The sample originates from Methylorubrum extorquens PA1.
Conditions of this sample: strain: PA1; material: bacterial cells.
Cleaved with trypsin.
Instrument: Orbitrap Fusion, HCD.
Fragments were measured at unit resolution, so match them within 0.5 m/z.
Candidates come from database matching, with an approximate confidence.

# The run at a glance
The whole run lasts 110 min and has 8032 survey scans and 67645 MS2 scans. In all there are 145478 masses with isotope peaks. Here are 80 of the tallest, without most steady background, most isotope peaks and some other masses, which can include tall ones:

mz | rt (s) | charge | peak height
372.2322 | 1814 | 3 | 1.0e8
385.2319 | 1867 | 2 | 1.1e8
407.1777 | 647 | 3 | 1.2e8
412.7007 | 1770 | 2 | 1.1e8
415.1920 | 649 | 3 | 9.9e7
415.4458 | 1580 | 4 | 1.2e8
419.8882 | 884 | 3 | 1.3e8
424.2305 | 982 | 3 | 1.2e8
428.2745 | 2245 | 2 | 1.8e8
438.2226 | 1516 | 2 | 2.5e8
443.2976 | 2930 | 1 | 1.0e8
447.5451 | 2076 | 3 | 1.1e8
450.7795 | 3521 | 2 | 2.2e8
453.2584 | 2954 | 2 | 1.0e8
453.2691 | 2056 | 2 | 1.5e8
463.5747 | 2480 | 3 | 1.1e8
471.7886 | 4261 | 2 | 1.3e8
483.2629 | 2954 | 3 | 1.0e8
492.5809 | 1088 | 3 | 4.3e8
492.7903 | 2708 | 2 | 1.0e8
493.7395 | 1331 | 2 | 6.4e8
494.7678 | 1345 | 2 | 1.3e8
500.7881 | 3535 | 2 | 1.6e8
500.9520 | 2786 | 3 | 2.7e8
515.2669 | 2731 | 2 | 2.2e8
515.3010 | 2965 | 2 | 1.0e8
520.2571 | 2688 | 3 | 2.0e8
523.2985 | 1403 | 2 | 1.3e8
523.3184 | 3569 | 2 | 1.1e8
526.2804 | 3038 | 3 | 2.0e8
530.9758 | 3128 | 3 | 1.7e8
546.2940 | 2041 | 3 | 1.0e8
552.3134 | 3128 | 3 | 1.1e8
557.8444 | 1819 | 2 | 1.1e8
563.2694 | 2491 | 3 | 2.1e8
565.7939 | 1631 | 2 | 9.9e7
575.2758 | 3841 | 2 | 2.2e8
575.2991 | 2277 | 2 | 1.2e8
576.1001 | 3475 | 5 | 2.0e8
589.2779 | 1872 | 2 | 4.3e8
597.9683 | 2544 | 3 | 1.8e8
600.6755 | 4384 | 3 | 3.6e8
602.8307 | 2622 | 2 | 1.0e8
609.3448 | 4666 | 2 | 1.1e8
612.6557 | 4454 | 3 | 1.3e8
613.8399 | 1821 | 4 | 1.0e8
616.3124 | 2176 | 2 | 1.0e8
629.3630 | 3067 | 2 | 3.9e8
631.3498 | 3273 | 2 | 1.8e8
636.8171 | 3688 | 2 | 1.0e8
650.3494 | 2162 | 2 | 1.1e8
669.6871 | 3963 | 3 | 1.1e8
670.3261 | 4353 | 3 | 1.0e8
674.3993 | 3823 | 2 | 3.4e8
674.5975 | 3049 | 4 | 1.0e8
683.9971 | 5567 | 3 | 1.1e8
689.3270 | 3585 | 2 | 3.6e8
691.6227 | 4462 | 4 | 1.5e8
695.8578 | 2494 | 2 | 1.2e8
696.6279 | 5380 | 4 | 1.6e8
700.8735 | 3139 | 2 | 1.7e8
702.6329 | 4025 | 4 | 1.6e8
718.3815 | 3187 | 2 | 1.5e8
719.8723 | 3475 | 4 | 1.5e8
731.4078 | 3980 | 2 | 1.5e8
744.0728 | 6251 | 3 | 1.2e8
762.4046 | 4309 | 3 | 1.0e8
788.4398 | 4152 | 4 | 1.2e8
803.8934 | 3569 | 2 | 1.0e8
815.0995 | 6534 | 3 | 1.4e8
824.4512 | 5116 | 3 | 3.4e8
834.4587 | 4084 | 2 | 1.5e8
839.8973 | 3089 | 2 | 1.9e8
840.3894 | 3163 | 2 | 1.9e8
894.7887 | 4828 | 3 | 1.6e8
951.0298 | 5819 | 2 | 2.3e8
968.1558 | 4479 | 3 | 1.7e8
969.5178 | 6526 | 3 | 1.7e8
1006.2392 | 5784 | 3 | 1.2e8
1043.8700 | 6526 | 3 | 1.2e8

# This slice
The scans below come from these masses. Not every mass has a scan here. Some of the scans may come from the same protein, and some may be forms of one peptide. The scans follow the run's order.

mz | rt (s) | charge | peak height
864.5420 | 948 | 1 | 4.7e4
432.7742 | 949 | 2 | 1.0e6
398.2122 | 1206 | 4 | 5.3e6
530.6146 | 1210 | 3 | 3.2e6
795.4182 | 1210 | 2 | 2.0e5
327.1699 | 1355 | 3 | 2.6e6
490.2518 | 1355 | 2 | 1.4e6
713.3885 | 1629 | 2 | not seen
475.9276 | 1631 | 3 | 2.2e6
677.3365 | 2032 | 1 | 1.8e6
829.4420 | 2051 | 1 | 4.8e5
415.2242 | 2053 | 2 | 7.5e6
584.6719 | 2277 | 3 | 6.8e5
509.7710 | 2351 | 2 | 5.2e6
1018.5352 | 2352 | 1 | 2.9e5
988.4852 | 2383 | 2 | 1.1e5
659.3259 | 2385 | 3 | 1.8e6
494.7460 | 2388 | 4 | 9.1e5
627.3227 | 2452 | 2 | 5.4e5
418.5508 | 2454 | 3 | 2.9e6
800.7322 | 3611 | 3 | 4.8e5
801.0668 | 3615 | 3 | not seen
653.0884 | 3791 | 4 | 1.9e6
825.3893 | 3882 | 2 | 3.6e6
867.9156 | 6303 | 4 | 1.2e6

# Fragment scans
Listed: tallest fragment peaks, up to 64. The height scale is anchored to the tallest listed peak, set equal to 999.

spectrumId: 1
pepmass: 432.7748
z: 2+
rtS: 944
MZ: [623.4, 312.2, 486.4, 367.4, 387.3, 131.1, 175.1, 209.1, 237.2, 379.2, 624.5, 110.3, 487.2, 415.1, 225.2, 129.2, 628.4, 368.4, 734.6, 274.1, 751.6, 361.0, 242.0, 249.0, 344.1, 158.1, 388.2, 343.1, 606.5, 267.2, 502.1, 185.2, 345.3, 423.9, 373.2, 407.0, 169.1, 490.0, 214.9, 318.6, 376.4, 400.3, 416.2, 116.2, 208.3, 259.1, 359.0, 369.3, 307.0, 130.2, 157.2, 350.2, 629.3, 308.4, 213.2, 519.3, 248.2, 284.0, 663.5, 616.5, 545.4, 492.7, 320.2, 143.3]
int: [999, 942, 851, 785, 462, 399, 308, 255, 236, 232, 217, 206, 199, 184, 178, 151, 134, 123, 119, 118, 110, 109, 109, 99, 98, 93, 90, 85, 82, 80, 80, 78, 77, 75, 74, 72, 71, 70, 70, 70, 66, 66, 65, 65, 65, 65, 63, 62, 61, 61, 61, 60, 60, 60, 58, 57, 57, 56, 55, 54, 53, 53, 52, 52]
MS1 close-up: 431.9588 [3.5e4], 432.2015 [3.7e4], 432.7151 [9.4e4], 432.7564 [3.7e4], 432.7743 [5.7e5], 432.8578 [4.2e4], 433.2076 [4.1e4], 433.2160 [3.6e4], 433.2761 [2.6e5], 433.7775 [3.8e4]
Rank 1: IQHVLVR (confidence 99%)
Protein: Acetolactate synthase (KEC54_27820, A0AAX3WHF4, Methylorubrum extorquens)
Identified fragments: 175.1 y1 | 274.1 y2 | 387.3 y3 | 486.4 y4 | 623.4 y5 | 312.2 y5++ | 242.0 b2 | 379.2 b3 | 157.2 y1-H2O | 158.1 y1-NH3 | 225.2 b2-NH3 | 388.2 y3 iso1 | 487.2 y4 iso1 | 624.5 y5 iso1

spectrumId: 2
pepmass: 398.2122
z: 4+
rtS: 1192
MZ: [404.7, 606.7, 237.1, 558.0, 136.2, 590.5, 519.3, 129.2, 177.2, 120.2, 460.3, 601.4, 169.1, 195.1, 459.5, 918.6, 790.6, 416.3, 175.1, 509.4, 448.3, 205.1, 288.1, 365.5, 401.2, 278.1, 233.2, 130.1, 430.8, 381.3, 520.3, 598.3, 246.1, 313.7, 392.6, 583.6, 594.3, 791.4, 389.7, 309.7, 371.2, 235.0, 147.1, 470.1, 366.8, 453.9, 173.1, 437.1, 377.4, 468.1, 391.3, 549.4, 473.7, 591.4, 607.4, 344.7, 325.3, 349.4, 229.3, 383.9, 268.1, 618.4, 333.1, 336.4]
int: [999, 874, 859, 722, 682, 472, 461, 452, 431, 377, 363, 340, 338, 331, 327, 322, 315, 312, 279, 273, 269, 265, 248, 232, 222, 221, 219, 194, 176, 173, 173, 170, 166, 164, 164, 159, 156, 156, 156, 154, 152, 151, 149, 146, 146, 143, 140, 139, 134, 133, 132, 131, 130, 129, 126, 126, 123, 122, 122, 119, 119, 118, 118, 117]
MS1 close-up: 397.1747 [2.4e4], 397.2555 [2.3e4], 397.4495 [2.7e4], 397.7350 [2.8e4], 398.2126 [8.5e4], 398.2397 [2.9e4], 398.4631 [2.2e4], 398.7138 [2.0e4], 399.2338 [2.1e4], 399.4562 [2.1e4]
Rank 1: TYNPPVKGDSDKIR (confidence 99%)
Protein: Acetolactate synthase (KEC54_27820, A0AAX3WHF4, Methylorubrum extorquens)
Identified fragments: 175.1 y1 | 288.1 y2 | 416.3 y3 | 618.4 y5 | 309.7 y5++ | 790.6 y7 | 918.6 y8 | 509.4 y9++ | 558.0 y10++ | 606.7 y11++ | 404.7 y11+++ | 237.1 a2 | 136.2 Y immonium | 791.4 y7 iso1

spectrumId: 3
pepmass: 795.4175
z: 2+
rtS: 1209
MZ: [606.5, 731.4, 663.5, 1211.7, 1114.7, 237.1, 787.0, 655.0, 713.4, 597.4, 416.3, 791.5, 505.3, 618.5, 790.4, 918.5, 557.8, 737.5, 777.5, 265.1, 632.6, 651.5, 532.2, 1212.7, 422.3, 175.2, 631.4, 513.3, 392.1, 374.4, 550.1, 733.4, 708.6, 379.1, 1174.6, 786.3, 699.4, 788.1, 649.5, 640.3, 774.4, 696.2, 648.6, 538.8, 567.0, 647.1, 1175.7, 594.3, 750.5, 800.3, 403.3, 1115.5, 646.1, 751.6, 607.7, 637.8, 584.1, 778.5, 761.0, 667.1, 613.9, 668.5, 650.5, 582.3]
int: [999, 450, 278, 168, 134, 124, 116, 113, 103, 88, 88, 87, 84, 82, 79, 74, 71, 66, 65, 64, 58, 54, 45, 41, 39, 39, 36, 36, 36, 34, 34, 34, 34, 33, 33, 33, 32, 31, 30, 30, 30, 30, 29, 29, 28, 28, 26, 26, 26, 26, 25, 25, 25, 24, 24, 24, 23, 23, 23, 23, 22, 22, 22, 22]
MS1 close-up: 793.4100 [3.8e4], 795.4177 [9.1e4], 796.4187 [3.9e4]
Same neutral mass as scan 2, at another charge and at about the same time. Shared peaks include that scan's y1, y3, y5, y7, y8, y10++ and y11++.
Rank 1: TYNPPVKGDSDKIR (confidence 99%)
Protein: Acetolactate synthase (KEC54_27820, A0AAX3WHF4, Methylorubrum extorquens)
Identified fragments: 175.2 y1 | 416.3 y3 | 618.5 y5 | 733.4 y6 | 790.4 y7 | 918.5 y8 | 1114.7 y10 | 557.8 y10++ | 1211.7 y11 | 606.5 y11++ | 663.5 y12++ | 265.1 b2 | 379.1 b3 | 800.3 b7 | 1174.6 b11 | 513.3 y4-H2O | 597.4 y11-H2O++ | 237.1 a2 | 1175.7 b11 iso1 | 1212.7 y11 iso1

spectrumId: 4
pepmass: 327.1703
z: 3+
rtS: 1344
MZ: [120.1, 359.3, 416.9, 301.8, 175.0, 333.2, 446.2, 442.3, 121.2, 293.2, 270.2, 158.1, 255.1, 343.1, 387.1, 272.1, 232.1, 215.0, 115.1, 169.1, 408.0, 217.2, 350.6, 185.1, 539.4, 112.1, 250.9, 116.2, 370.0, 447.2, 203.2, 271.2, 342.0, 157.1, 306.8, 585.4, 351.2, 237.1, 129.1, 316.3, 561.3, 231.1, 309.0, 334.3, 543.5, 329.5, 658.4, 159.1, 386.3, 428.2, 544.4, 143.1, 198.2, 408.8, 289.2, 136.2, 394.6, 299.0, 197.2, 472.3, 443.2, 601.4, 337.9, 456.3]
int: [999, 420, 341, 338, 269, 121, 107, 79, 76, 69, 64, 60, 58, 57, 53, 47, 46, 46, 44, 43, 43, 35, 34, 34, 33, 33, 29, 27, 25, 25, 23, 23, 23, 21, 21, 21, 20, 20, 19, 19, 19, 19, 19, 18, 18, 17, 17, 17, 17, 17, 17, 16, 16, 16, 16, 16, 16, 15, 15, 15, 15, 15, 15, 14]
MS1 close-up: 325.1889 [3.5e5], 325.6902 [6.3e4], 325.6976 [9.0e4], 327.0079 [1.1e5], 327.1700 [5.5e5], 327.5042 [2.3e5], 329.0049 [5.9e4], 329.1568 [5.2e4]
Rank 1: FDDRITGR (confidence 99%)
Protein: Acetolactate synthase (KEC54_27820, A0AAX3WHF4, Methylorubrum extorquens)
Identified fragments: 175.0 y1 | 232.1 y2 | 333.2 y3 | 446.2 y4 | 301.8 y5++ | 359.3 y6++ | 416.9 y7++ | 157.1 y1-H2O | 120.1 F immonium | 447.2 y4 iso1

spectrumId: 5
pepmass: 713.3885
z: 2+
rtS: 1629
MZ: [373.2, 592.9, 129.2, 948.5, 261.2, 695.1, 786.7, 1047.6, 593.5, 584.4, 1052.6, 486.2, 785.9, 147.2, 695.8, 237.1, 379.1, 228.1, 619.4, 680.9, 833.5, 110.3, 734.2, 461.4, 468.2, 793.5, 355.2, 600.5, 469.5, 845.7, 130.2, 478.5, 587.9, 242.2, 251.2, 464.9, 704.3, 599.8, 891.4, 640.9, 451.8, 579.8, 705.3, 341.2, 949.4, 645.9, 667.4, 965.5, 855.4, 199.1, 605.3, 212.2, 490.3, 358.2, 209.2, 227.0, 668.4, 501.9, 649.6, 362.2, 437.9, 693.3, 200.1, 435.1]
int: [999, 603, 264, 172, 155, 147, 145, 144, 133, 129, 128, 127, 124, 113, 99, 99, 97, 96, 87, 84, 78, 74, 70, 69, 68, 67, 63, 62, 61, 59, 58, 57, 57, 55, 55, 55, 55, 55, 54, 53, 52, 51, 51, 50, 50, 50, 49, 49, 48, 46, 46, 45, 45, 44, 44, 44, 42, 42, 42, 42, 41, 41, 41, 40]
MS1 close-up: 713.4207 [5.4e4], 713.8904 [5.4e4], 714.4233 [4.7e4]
Rank 1: KIHVDVDASSINK (confidence 99%)
Protein: Acetolactate synthase (KEC54_27820, A0AAX3WHF4, Methylorubrum extorquens)
Identified fragments: 147.2 y1 | 261.2 y2 | 619.4 y6 | 833.5 y8 | 948.5 y9 | 1047.6 y10 | 592.9 y11++ | 242.2 b2 | 379.1 b3 | 478.5 b4 | 593.5 b5 | 965.5 b9 | 1052.6 b10 | 129.2 y1-H2O | 362.2 b3-NH3 | 949.4 y9 iso1

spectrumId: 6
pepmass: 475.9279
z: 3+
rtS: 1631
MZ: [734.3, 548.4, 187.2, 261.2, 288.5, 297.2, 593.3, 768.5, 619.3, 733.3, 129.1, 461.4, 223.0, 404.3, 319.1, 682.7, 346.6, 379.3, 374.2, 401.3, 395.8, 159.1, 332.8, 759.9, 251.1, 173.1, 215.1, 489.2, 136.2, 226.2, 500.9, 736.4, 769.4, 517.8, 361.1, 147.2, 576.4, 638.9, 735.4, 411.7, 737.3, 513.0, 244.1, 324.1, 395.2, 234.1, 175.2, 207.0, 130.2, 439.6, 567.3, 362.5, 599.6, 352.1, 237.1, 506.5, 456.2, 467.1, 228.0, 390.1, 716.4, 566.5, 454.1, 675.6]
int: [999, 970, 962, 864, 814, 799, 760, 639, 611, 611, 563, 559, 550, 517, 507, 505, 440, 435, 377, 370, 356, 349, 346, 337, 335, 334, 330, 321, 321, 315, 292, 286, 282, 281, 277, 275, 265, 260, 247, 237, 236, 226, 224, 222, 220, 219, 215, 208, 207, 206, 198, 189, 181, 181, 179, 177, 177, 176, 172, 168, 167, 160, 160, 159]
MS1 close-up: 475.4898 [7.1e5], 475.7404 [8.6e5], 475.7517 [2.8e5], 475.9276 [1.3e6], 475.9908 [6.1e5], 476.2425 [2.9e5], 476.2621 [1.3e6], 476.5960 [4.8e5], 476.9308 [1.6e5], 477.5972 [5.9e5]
The same neutral mass as scan 5, at another charge and at about the same time. The peaks in common include scan 5's b3, b5, y1, y2 and y6.
Rank 1: KIHVDVDASSINK (confidence 99%)
Protein: Acetolactate synthase (KEC54_27820, A0AAX3WHF4, Methylorubrum extorquens)
Identified fragments: 147.2 y1 | 261.2 y2 | 374.2 y3 | 461.4 y4 | 548.4 y5 | 619.3 y6 | 734.3 y7 | 379.3 b3 | 593.3 b5 | 297.2 b5++ | 346.6 b6++ | 404.3 b7++ | 129.1 y1-H2O | 244.1 y2-NH3 | 716.4 y7-H2O | 517.8 b10-H2O++ | 735.4 y7 iso1

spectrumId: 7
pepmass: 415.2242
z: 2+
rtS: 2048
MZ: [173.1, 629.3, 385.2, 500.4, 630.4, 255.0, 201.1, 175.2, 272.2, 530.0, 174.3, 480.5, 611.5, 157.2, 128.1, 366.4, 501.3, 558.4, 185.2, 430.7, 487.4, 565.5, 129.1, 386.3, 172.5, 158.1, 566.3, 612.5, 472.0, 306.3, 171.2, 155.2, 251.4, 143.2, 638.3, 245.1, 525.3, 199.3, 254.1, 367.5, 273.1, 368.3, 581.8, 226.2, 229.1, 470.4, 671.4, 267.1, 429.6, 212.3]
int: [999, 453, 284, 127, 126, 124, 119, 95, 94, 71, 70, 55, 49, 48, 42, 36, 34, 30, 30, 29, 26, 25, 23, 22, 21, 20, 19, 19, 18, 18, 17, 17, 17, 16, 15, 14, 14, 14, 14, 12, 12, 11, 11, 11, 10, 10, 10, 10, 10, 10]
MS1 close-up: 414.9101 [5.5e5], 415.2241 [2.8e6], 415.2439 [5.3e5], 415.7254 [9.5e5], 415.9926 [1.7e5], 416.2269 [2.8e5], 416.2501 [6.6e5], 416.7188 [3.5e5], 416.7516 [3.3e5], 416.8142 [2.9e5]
Rank 1: SIEDLPR (confidence 99%)
Protein: Acetolactate synthase (KEC54_27820, A0AAX3WHF4, Methylorubrum extorquens)
Identified fragments: 175.2 y1 | 272.2 y2 | 385.2 y3 | 500.4 y4 | 629.3 y5 | 201.1 b2 | 558.4 b5 | 157.2 y1-H2O | 255.0 y2-NH3 | 173.1 a2 | 386.3 y3 iso1 | 501.3 y4 iso1 | 630.4 y5 iso1

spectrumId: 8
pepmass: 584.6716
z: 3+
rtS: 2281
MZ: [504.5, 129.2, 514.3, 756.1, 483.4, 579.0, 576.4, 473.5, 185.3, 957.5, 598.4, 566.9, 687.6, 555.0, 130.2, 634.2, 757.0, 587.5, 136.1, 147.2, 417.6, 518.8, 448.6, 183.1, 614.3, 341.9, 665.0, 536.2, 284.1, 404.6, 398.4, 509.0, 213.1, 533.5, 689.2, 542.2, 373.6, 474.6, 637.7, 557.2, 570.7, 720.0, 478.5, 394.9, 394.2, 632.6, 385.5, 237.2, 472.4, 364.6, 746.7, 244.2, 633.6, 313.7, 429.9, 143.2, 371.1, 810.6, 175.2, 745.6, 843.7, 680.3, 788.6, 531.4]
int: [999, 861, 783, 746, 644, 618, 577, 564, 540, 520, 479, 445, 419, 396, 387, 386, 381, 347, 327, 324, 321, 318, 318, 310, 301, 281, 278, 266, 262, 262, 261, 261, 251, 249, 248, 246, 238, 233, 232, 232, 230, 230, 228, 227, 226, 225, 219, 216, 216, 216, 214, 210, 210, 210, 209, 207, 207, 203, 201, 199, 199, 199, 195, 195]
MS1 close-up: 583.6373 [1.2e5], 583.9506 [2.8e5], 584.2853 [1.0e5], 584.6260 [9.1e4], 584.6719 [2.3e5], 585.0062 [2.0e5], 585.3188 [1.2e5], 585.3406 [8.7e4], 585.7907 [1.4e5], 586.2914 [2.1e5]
Compared with scan 5, this peptide measures about 326.23 Da heavier. Shared peaks include that scan's b4 and y1. Shifted by that mass, divided by the ion's charge: that scan's y2 to 587.5 (y5 here), y11++ to 756.1 (y14++ here).
Rank 1: KIHVDVDASSINKVVK (confidence 99%)
Protein: Acetolactate synthase (KEC54_27820, A0AAX3WHF4, Methylorubrum extorquens)
Identified fragments: 147.2 y1 | 237.2 y4++ | 587.5 y5 | 687.6 y13++ | 756.1 y14++ | 504.5 y14+++ | 542.2 y15+++ | 478.5 b4 | 404.6 b7++ | 483.4 b9++ | 129.2 y1-H2O | 473.5 y4 or y9++ | 536.2 b15+++ or y15-H2O+++ | 579.0 p-H2O+++

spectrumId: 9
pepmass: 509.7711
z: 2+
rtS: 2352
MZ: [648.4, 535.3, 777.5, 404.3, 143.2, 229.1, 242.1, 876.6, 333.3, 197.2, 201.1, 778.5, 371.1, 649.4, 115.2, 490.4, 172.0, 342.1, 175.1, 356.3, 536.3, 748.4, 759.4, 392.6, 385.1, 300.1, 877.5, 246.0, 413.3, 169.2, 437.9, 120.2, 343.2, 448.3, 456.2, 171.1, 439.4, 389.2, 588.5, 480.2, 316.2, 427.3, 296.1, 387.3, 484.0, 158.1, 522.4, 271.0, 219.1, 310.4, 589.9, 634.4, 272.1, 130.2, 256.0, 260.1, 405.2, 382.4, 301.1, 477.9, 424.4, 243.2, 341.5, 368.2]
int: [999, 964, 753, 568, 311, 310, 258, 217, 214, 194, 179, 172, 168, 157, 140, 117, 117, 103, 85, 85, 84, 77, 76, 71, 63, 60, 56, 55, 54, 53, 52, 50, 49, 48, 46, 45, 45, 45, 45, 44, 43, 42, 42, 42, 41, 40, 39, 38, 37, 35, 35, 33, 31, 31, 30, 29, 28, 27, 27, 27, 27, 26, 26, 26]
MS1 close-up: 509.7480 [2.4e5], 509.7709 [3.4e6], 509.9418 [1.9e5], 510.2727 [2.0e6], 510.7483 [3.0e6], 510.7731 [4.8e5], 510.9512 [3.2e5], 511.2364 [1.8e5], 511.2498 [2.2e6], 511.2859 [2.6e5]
Rank 1: AAVELMASAR (confidence 99%)
Protein: Acetolactate synthase (KEC54_27820, A0AAX3WHF4, Methylorubrum extorquens)
Identified fragments: 175.1 y1 | 333.3 y3 | 404.3 y4 | 535.3 y5 | 648.4 y6 | 777.5 y7 | 876.6 y8 | 143.2 b2 | 242.1 b3 | 371.1 b4 | 158.1 y1-NH3 | 759.4 y7-H2O | 115.2 a2 | 405.2 y4 iso1 | 536.3 y5 iso1 | 649.4 y6 iso1 | 778.5 y7 iso1 | 877.5 y8 iso1

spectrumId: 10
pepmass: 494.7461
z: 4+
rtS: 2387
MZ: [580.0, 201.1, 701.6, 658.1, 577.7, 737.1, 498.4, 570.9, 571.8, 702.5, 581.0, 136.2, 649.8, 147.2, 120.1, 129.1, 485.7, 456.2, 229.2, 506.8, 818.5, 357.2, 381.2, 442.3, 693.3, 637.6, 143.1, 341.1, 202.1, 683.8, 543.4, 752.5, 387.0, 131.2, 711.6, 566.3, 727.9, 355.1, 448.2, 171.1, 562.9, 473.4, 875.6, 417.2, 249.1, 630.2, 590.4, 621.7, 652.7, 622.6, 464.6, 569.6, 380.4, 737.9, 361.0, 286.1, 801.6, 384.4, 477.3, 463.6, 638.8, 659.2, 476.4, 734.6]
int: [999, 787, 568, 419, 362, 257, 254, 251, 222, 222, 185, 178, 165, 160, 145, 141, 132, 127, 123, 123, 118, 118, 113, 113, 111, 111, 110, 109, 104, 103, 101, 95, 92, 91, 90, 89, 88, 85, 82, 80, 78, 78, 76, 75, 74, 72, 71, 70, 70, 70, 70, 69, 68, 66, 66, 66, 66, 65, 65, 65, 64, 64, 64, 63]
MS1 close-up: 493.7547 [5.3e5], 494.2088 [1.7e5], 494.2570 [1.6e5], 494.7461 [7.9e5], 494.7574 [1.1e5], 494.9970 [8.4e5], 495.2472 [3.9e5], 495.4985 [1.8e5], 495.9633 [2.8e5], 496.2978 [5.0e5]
Rank 1: DIQFASGVYSRPAQDGHK (confidence 99%)
Protein: Acetolactate synthase (KEC54_27820, A0AAX3WHF4, Methylorubrum extorquens)
Identified fragments: 147.2 y1 | 341.1 y3 | 456.2 y4 | 752.5 y7 | 498.4 y9++ | 580.0 y10++ | 658.1 y12++ | 701.6 y13++ | 737.1 y14++ | 229.2 b2 | 357.2 b3 | 129.1 y1-H2O | 566.3 y5-H2O | 201.1 a2 | 818.5 b8 or b15++ | 120.1 F immonium | 136.2 Y immonium

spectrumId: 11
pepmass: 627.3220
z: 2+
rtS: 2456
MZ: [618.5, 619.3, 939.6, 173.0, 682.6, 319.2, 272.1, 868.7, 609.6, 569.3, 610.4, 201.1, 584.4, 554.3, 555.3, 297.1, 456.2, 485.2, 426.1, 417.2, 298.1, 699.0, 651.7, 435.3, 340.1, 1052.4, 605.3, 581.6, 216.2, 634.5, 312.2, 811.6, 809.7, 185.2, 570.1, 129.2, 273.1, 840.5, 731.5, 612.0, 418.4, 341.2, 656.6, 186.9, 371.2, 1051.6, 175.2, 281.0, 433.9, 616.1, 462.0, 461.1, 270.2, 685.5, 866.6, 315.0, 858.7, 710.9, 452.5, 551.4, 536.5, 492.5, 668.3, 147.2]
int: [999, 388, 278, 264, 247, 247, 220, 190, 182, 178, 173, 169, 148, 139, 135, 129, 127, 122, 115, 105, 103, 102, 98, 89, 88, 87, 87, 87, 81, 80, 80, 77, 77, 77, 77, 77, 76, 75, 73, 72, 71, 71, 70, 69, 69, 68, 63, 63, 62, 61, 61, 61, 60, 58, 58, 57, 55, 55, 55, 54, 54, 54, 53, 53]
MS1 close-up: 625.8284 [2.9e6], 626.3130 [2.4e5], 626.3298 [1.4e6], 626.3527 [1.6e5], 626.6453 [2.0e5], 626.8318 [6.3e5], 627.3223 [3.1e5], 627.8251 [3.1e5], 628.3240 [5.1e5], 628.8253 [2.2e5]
Rank 1: QWQELLHGSR (confidence 99%)
Protein: Acetolactate synthase (KEC54_27820, A0AAX3WHF4, Methylorubrum extorquens)
Identified fragments: 175.2 y1 | 319.2 y3 | 456.2 y4 | 569.3 y5 | 811.6 y7 | 939.6 y8 | 315.0 b2 | 551.4 y5-H2O | 297.1 b2-H2O | 426.1 b3-NH3 | 554.3 b4-H2O | 668.3 b5-NH3 | 1051.6 a9 | 618.5 p-H2O++ | 570.1 y5 iso1

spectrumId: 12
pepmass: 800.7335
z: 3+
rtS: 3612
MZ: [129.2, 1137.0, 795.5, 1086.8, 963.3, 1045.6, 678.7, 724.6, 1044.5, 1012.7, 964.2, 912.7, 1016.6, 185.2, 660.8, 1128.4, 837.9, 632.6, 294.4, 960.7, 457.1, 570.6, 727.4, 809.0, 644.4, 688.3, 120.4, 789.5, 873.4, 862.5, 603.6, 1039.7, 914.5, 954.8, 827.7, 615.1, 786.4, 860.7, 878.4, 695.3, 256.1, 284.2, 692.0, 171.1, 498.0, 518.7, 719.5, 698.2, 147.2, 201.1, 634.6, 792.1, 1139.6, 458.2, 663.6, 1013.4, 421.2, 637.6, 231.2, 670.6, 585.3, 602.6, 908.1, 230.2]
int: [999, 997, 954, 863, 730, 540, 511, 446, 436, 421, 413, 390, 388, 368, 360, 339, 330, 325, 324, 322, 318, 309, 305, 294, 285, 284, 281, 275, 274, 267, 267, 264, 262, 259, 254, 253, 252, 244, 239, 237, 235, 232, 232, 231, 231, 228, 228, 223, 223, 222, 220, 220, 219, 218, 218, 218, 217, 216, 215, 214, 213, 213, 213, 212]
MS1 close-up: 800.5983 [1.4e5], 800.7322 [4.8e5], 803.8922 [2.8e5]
Rank 1: KTFVTTEVGQHQMWAAQYFK (confidence 99%)
Protein: Acetolactate synthase (KEC54_27820, A0AAX3WHF4, Methylorubrum extorquens)
Identified fragments: 147.2 y1 | 294.4 y2 | 457.1 y3 | 585.3 y4 | 727.4 y6 | 1044.5 y8 | 719.5 y11++ | 912.7 y15++ | 1012.7 y17++ | 724.6 y18+++ | 1137.0 y19++ | 230.2 b2 | 615.1 b11++ | 837.9 b14++ | 873.4 b15++ | 129.2 y1-H2O | 789.5 b7-H2O | 678.7 b12++ or b6 | 963.3 y16++ or b9

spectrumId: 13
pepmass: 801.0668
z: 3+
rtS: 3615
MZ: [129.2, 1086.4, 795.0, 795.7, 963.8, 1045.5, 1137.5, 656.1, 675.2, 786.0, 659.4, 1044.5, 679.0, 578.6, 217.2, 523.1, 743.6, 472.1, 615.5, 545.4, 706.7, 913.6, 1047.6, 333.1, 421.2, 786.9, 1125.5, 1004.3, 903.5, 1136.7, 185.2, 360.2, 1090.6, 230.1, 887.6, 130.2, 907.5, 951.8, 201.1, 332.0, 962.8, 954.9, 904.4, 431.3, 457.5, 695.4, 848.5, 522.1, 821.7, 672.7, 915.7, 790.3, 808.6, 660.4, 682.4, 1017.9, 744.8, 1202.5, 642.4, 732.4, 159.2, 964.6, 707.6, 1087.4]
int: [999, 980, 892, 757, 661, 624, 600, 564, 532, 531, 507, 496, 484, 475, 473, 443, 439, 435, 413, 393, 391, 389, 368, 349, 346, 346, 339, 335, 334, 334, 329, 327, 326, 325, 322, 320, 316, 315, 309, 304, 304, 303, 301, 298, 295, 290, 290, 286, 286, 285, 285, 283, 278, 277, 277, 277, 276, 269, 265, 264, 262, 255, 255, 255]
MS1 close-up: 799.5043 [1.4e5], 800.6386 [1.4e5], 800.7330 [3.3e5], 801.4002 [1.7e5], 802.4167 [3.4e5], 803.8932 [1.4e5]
Rank 1: KTFVTTEVGQHQMWAAQYFK via the M+1 peak (confidence 70%)
Protein: Acetolactate synthase (KEC54_27820, A0AAX3WHF4, Methylorubrum extorquens), if the peptide is right
Identified fragments: 913.6 y7 | 1044.5 y8 | 962.8 y16++ | 642.4 y16+++ | 1086.4 y18++ | 1136.7 y19++ | 230.1 b2 | 679.0 b12++ | 129.2 y1-H2O | 457.5 y3 or y7++ | 795.0 p-H2O+++ | 159.2 W immonium

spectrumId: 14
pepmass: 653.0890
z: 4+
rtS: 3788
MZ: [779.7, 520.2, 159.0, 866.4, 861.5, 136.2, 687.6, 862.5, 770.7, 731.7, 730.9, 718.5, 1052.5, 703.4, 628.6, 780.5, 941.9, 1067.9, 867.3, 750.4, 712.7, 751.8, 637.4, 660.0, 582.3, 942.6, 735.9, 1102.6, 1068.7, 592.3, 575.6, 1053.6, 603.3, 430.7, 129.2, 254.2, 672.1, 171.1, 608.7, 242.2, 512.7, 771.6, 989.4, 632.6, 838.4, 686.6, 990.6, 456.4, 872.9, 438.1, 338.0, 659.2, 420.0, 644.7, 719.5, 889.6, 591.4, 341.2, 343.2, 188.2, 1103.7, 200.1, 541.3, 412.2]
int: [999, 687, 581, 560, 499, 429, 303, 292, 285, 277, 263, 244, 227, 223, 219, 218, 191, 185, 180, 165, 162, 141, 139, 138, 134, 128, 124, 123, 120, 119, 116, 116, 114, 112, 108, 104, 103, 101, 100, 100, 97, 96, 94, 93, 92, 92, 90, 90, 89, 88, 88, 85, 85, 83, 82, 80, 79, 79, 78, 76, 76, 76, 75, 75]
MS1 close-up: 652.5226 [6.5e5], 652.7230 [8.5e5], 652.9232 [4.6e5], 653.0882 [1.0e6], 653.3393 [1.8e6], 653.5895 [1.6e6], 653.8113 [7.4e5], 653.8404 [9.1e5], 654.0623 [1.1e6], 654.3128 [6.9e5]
Rank 1: SRDC[+57.0215]LAYWPSGTIIKPQYAVQR (confidence 99%)
Protein: Acetolactate synthase (KEC54_27820, A0AAX3WHF4, Methylorubrum extorquens)
Identified fragments: 861.5 y7 | 1102.6 y9 | 659.2 y11++ | 687.6 y12++ | 730.9 y13++ | 779.7 y14++ | 520.2 y14+++ | 872.9 y15++ | 582.3 y15+++ | 703.4 b6 | 866.4 b7 | 1052.5 b8 | 575.6 b9++ | 341.2 b3-H2O | 838.4 a7 | 989.4 y8 or y17++ | 136.2 Y immonium | 159.0 W immonium | 862.5 y7 iso1 | 867.3 b7 iso1 | 1053.6 b8 iso1 | 1103.7 y9 iso1

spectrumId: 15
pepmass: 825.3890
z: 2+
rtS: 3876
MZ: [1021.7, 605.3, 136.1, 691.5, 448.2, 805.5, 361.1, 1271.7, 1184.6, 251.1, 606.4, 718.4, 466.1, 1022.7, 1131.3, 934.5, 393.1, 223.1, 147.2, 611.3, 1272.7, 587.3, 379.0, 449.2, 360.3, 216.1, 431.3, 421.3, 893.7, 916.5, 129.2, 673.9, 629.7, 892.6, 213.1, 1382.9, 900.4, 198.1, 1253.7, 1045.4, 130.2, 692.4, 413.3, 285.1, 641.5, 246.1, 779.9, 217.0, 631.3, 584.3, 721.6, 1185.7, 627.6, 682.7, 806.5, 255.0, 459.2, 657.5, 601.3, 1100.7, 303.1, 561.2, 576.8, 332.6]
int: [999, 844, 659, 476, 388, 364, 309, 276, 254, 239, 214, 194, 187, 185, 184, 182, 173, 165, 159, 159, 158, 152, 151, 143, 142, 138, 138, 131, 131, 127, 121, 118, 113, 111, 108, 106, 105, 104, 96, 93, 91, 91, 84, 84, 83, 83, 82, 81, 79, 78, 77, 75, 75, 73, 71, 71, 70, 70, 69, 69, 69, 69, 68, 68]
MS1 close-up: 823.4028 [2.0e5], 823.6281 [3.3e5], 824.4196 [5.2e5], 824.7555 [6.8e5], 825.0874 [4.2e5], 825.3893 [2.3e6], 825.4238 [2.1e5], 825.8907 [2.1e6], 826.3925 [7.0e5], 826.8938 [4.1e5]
Rank 1: YSQSYSESLPDFVK (confidence 99%)
Protein: Acetolactate synthase (KEC54_27820, A0AAX3WHF4, Methylorubrum extorquens)
Identified fragments: 147.2 y1 | 246.1 y2 | 393.1 y3 | 605.3 y5 | 718.4 y6 | 805.5 y7 | 934.5 y8 | 1021.7 y9 | 1184.6 y10 | 1271.7 y11 | 251.1 b2 | 379.0 b3 | 466.1 b4 | 1045.4 b9 | 587.3 y5-H2O | 916.5 y8-H2O | 1253.7 y11-H2O | 691.5 y12-H2O++ | 361.1 b3-H2O | 448.2 b4-H2O | 611.3 b5-H2O | 223.1 a2 | 601.3 a5 | 606.4 y5 iso1 | 806.5 y7 iso1 | 1022.7 y9 iso1 | 1185.7 y10 iso1 | 1272.7 y11 iso1

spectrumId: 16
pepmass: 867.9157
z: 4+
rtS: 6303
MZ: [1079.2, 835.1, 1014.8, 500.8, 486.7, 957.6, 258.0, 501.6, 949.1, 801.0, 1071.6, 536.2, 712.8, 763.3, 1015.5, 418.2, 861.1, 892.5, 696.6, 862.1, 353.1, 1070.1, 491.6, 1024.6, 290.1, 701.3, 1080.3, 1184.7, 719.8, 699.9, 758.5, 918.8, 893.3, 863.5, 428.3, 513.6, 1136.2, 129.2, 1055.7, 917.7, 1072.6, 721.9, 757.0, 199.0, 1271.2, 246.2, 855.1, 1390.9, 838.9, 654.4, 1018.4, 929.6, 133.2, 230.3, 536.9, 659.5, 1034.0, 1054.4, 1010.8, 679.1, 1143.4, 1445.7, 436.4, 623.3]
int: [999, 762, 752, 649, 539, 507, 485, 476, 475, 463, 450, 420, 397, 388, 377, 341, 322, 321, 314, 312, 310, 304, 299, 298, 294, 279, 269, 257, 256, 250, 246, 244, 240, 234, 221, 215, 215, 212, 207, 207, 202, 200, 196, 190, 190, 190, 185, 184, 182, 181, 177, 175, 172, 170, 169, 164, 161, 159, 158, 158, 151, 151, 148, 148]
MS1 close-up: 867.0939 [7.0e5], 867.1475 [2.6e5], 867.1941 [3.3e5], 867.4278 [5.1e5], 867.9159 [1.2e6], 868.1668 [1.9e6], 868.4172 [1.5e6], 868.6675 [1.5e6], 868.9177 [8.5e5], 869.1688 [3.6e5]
Rank 1: C[+57.0215]EKPGELDAAIQEMLDYDGPVIFDC[+57.0215]IVDKK (confidence 99%)
Protein: Acetolactate synthase (KEC54_27820, A0AAX3WHF4, Methylorubrum extorquens)
Identified fragments: 1024.6 y8 | 1390.9 y12 | 892.5 y15++ | 949.1 y16++ | 1014.8 y17++ | 1079.2 y18++ | 719.8 y18+++ | 1143.4 y19++ | 290.1 b2 | 418.2 b3 | 258.0 b4++ | 701.3 b6 | 929.6 b8 | 500.8 b9++ | 1071.6 b10 | 536.2 b10++ | 1184.7 b11 | 129.2 y1-H2O | 1054.4 b10-NH3 | 133.2 a1 | 863.5 p-H2O++++ | 1072.6 b10 iso1

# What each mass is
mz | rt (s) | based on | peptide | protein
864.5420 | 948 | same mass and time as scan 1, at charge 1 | IQHVLVR | Acetolactate synthase (A0AAX3WHF4)
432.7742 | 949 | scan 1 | IQHVLVR | Acetolactate synthase (A0AAX3WHF4)
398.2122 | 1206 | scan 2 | TYNPPVKGDSDKIR | Acetolactate synthase (A0AAX3WHF4)
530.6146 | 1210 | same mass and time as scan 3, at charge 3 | TYNPPVKGDSDKIR | Acetolactate synthase (A0AAX3WHF4)
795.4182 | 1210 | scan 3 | TYNPPVKGDSDKIR | Acetolactate synthase (A0AAX3WHF4)
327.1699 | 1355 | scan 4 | FDDRITGR | Acetolactate synthase (A0AAX3WHF4)
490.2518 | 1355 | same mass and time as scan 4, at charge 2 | FDDRITGR | Acetolactate synthase (A0AAX3WHF4)
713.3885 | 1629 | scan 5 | KIHVDVDASSINK | Acetolactate synthase (A0AAX3WHF4)
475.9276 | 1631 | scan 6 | KIHVDVDASSINK | Acetolactate synthase (A0AAX3WHF4)
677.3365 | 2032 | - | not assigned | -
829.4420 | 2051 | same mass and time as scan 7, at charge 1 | SIEDLPR | Acetolactate synthase (A0AAX3WHF4)
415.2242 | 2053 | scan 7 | SIEDLPR | Acetolactate synthase (A0AAX3WHF4)
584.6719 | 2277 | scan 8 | KIHVDVDASSINKVVK | Acetolactate synthase (A0AAX3WHF4)
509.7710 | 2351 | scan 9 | AAVELMASAR | Acetolactate synthase (A0AAX3WHF4)
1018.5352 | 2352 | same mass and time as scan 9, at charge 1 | AAVELMASAR | Acetolactate synthase (A0AAX3WHF4)
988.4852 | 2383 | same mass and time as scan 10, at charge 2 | DIQFASGVYSRPAQDGHK | Acetolactate synthase (A0AAX3WHF4)
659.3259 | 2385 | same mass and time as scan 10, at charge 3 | DIQFASGVYSRPAQDGHK | Acetolactate synthase (A0AAX3WHF4)
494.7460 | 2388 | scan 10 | DIQFASGVYSRPAQDGHK | Acetolactate synthase (A0AAX3WHF4)
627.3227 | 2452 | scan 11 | QWQELLHGSR | Acetolactate synthase (A0AAX3WHF4)
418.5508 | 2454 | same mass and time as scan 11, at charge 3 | QWQELLHGSR | Acetolactate synthase (A0AAX3WHF4)
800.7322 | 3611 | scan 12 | KTFVTTEVGQHQMWAAQYFK | Acetolactate synthase (A0AAX3WHF4)
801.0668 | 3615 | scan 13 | KTFVTTEVGQHQMWAAQYFK via the M+1 peak (uncertain) | Acetolactate synthase (A0AAX3WHF4), if the peptide is right
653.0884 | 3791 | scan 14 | SRDC[+57.0215]LAYWPSGTIIKPQYAVQR | Acetolactate synthase (A0AAX3WHF4)
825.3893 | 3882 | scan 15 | YSQSYSESLPDFVK | Acetolactate synthase (A0AAX3WHF4)
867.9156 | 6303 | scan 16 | C[+57.0215]EKPGELDAAIQEMLDYDGPVIFDC[+57.0215]IVDKK | Acetolactate synthase (A0AAX3WHF4)

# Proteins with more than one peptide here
- Scans 1, 2, 3, 4, 5, 6, 7, 8, 9, 10, 11, 12, 14, 15 and 16: 13 peptides of Acetolactate synthase (KEC54_27820, A0AAX3WHF4, Methylorubrum extorquens). These scans cover residues 45-51, 136-142, 166-207, 285-292, 302-317, 361-382, 391-410, 486-509 and 521-550 of its 591 residues. Scan 13 may belong here too.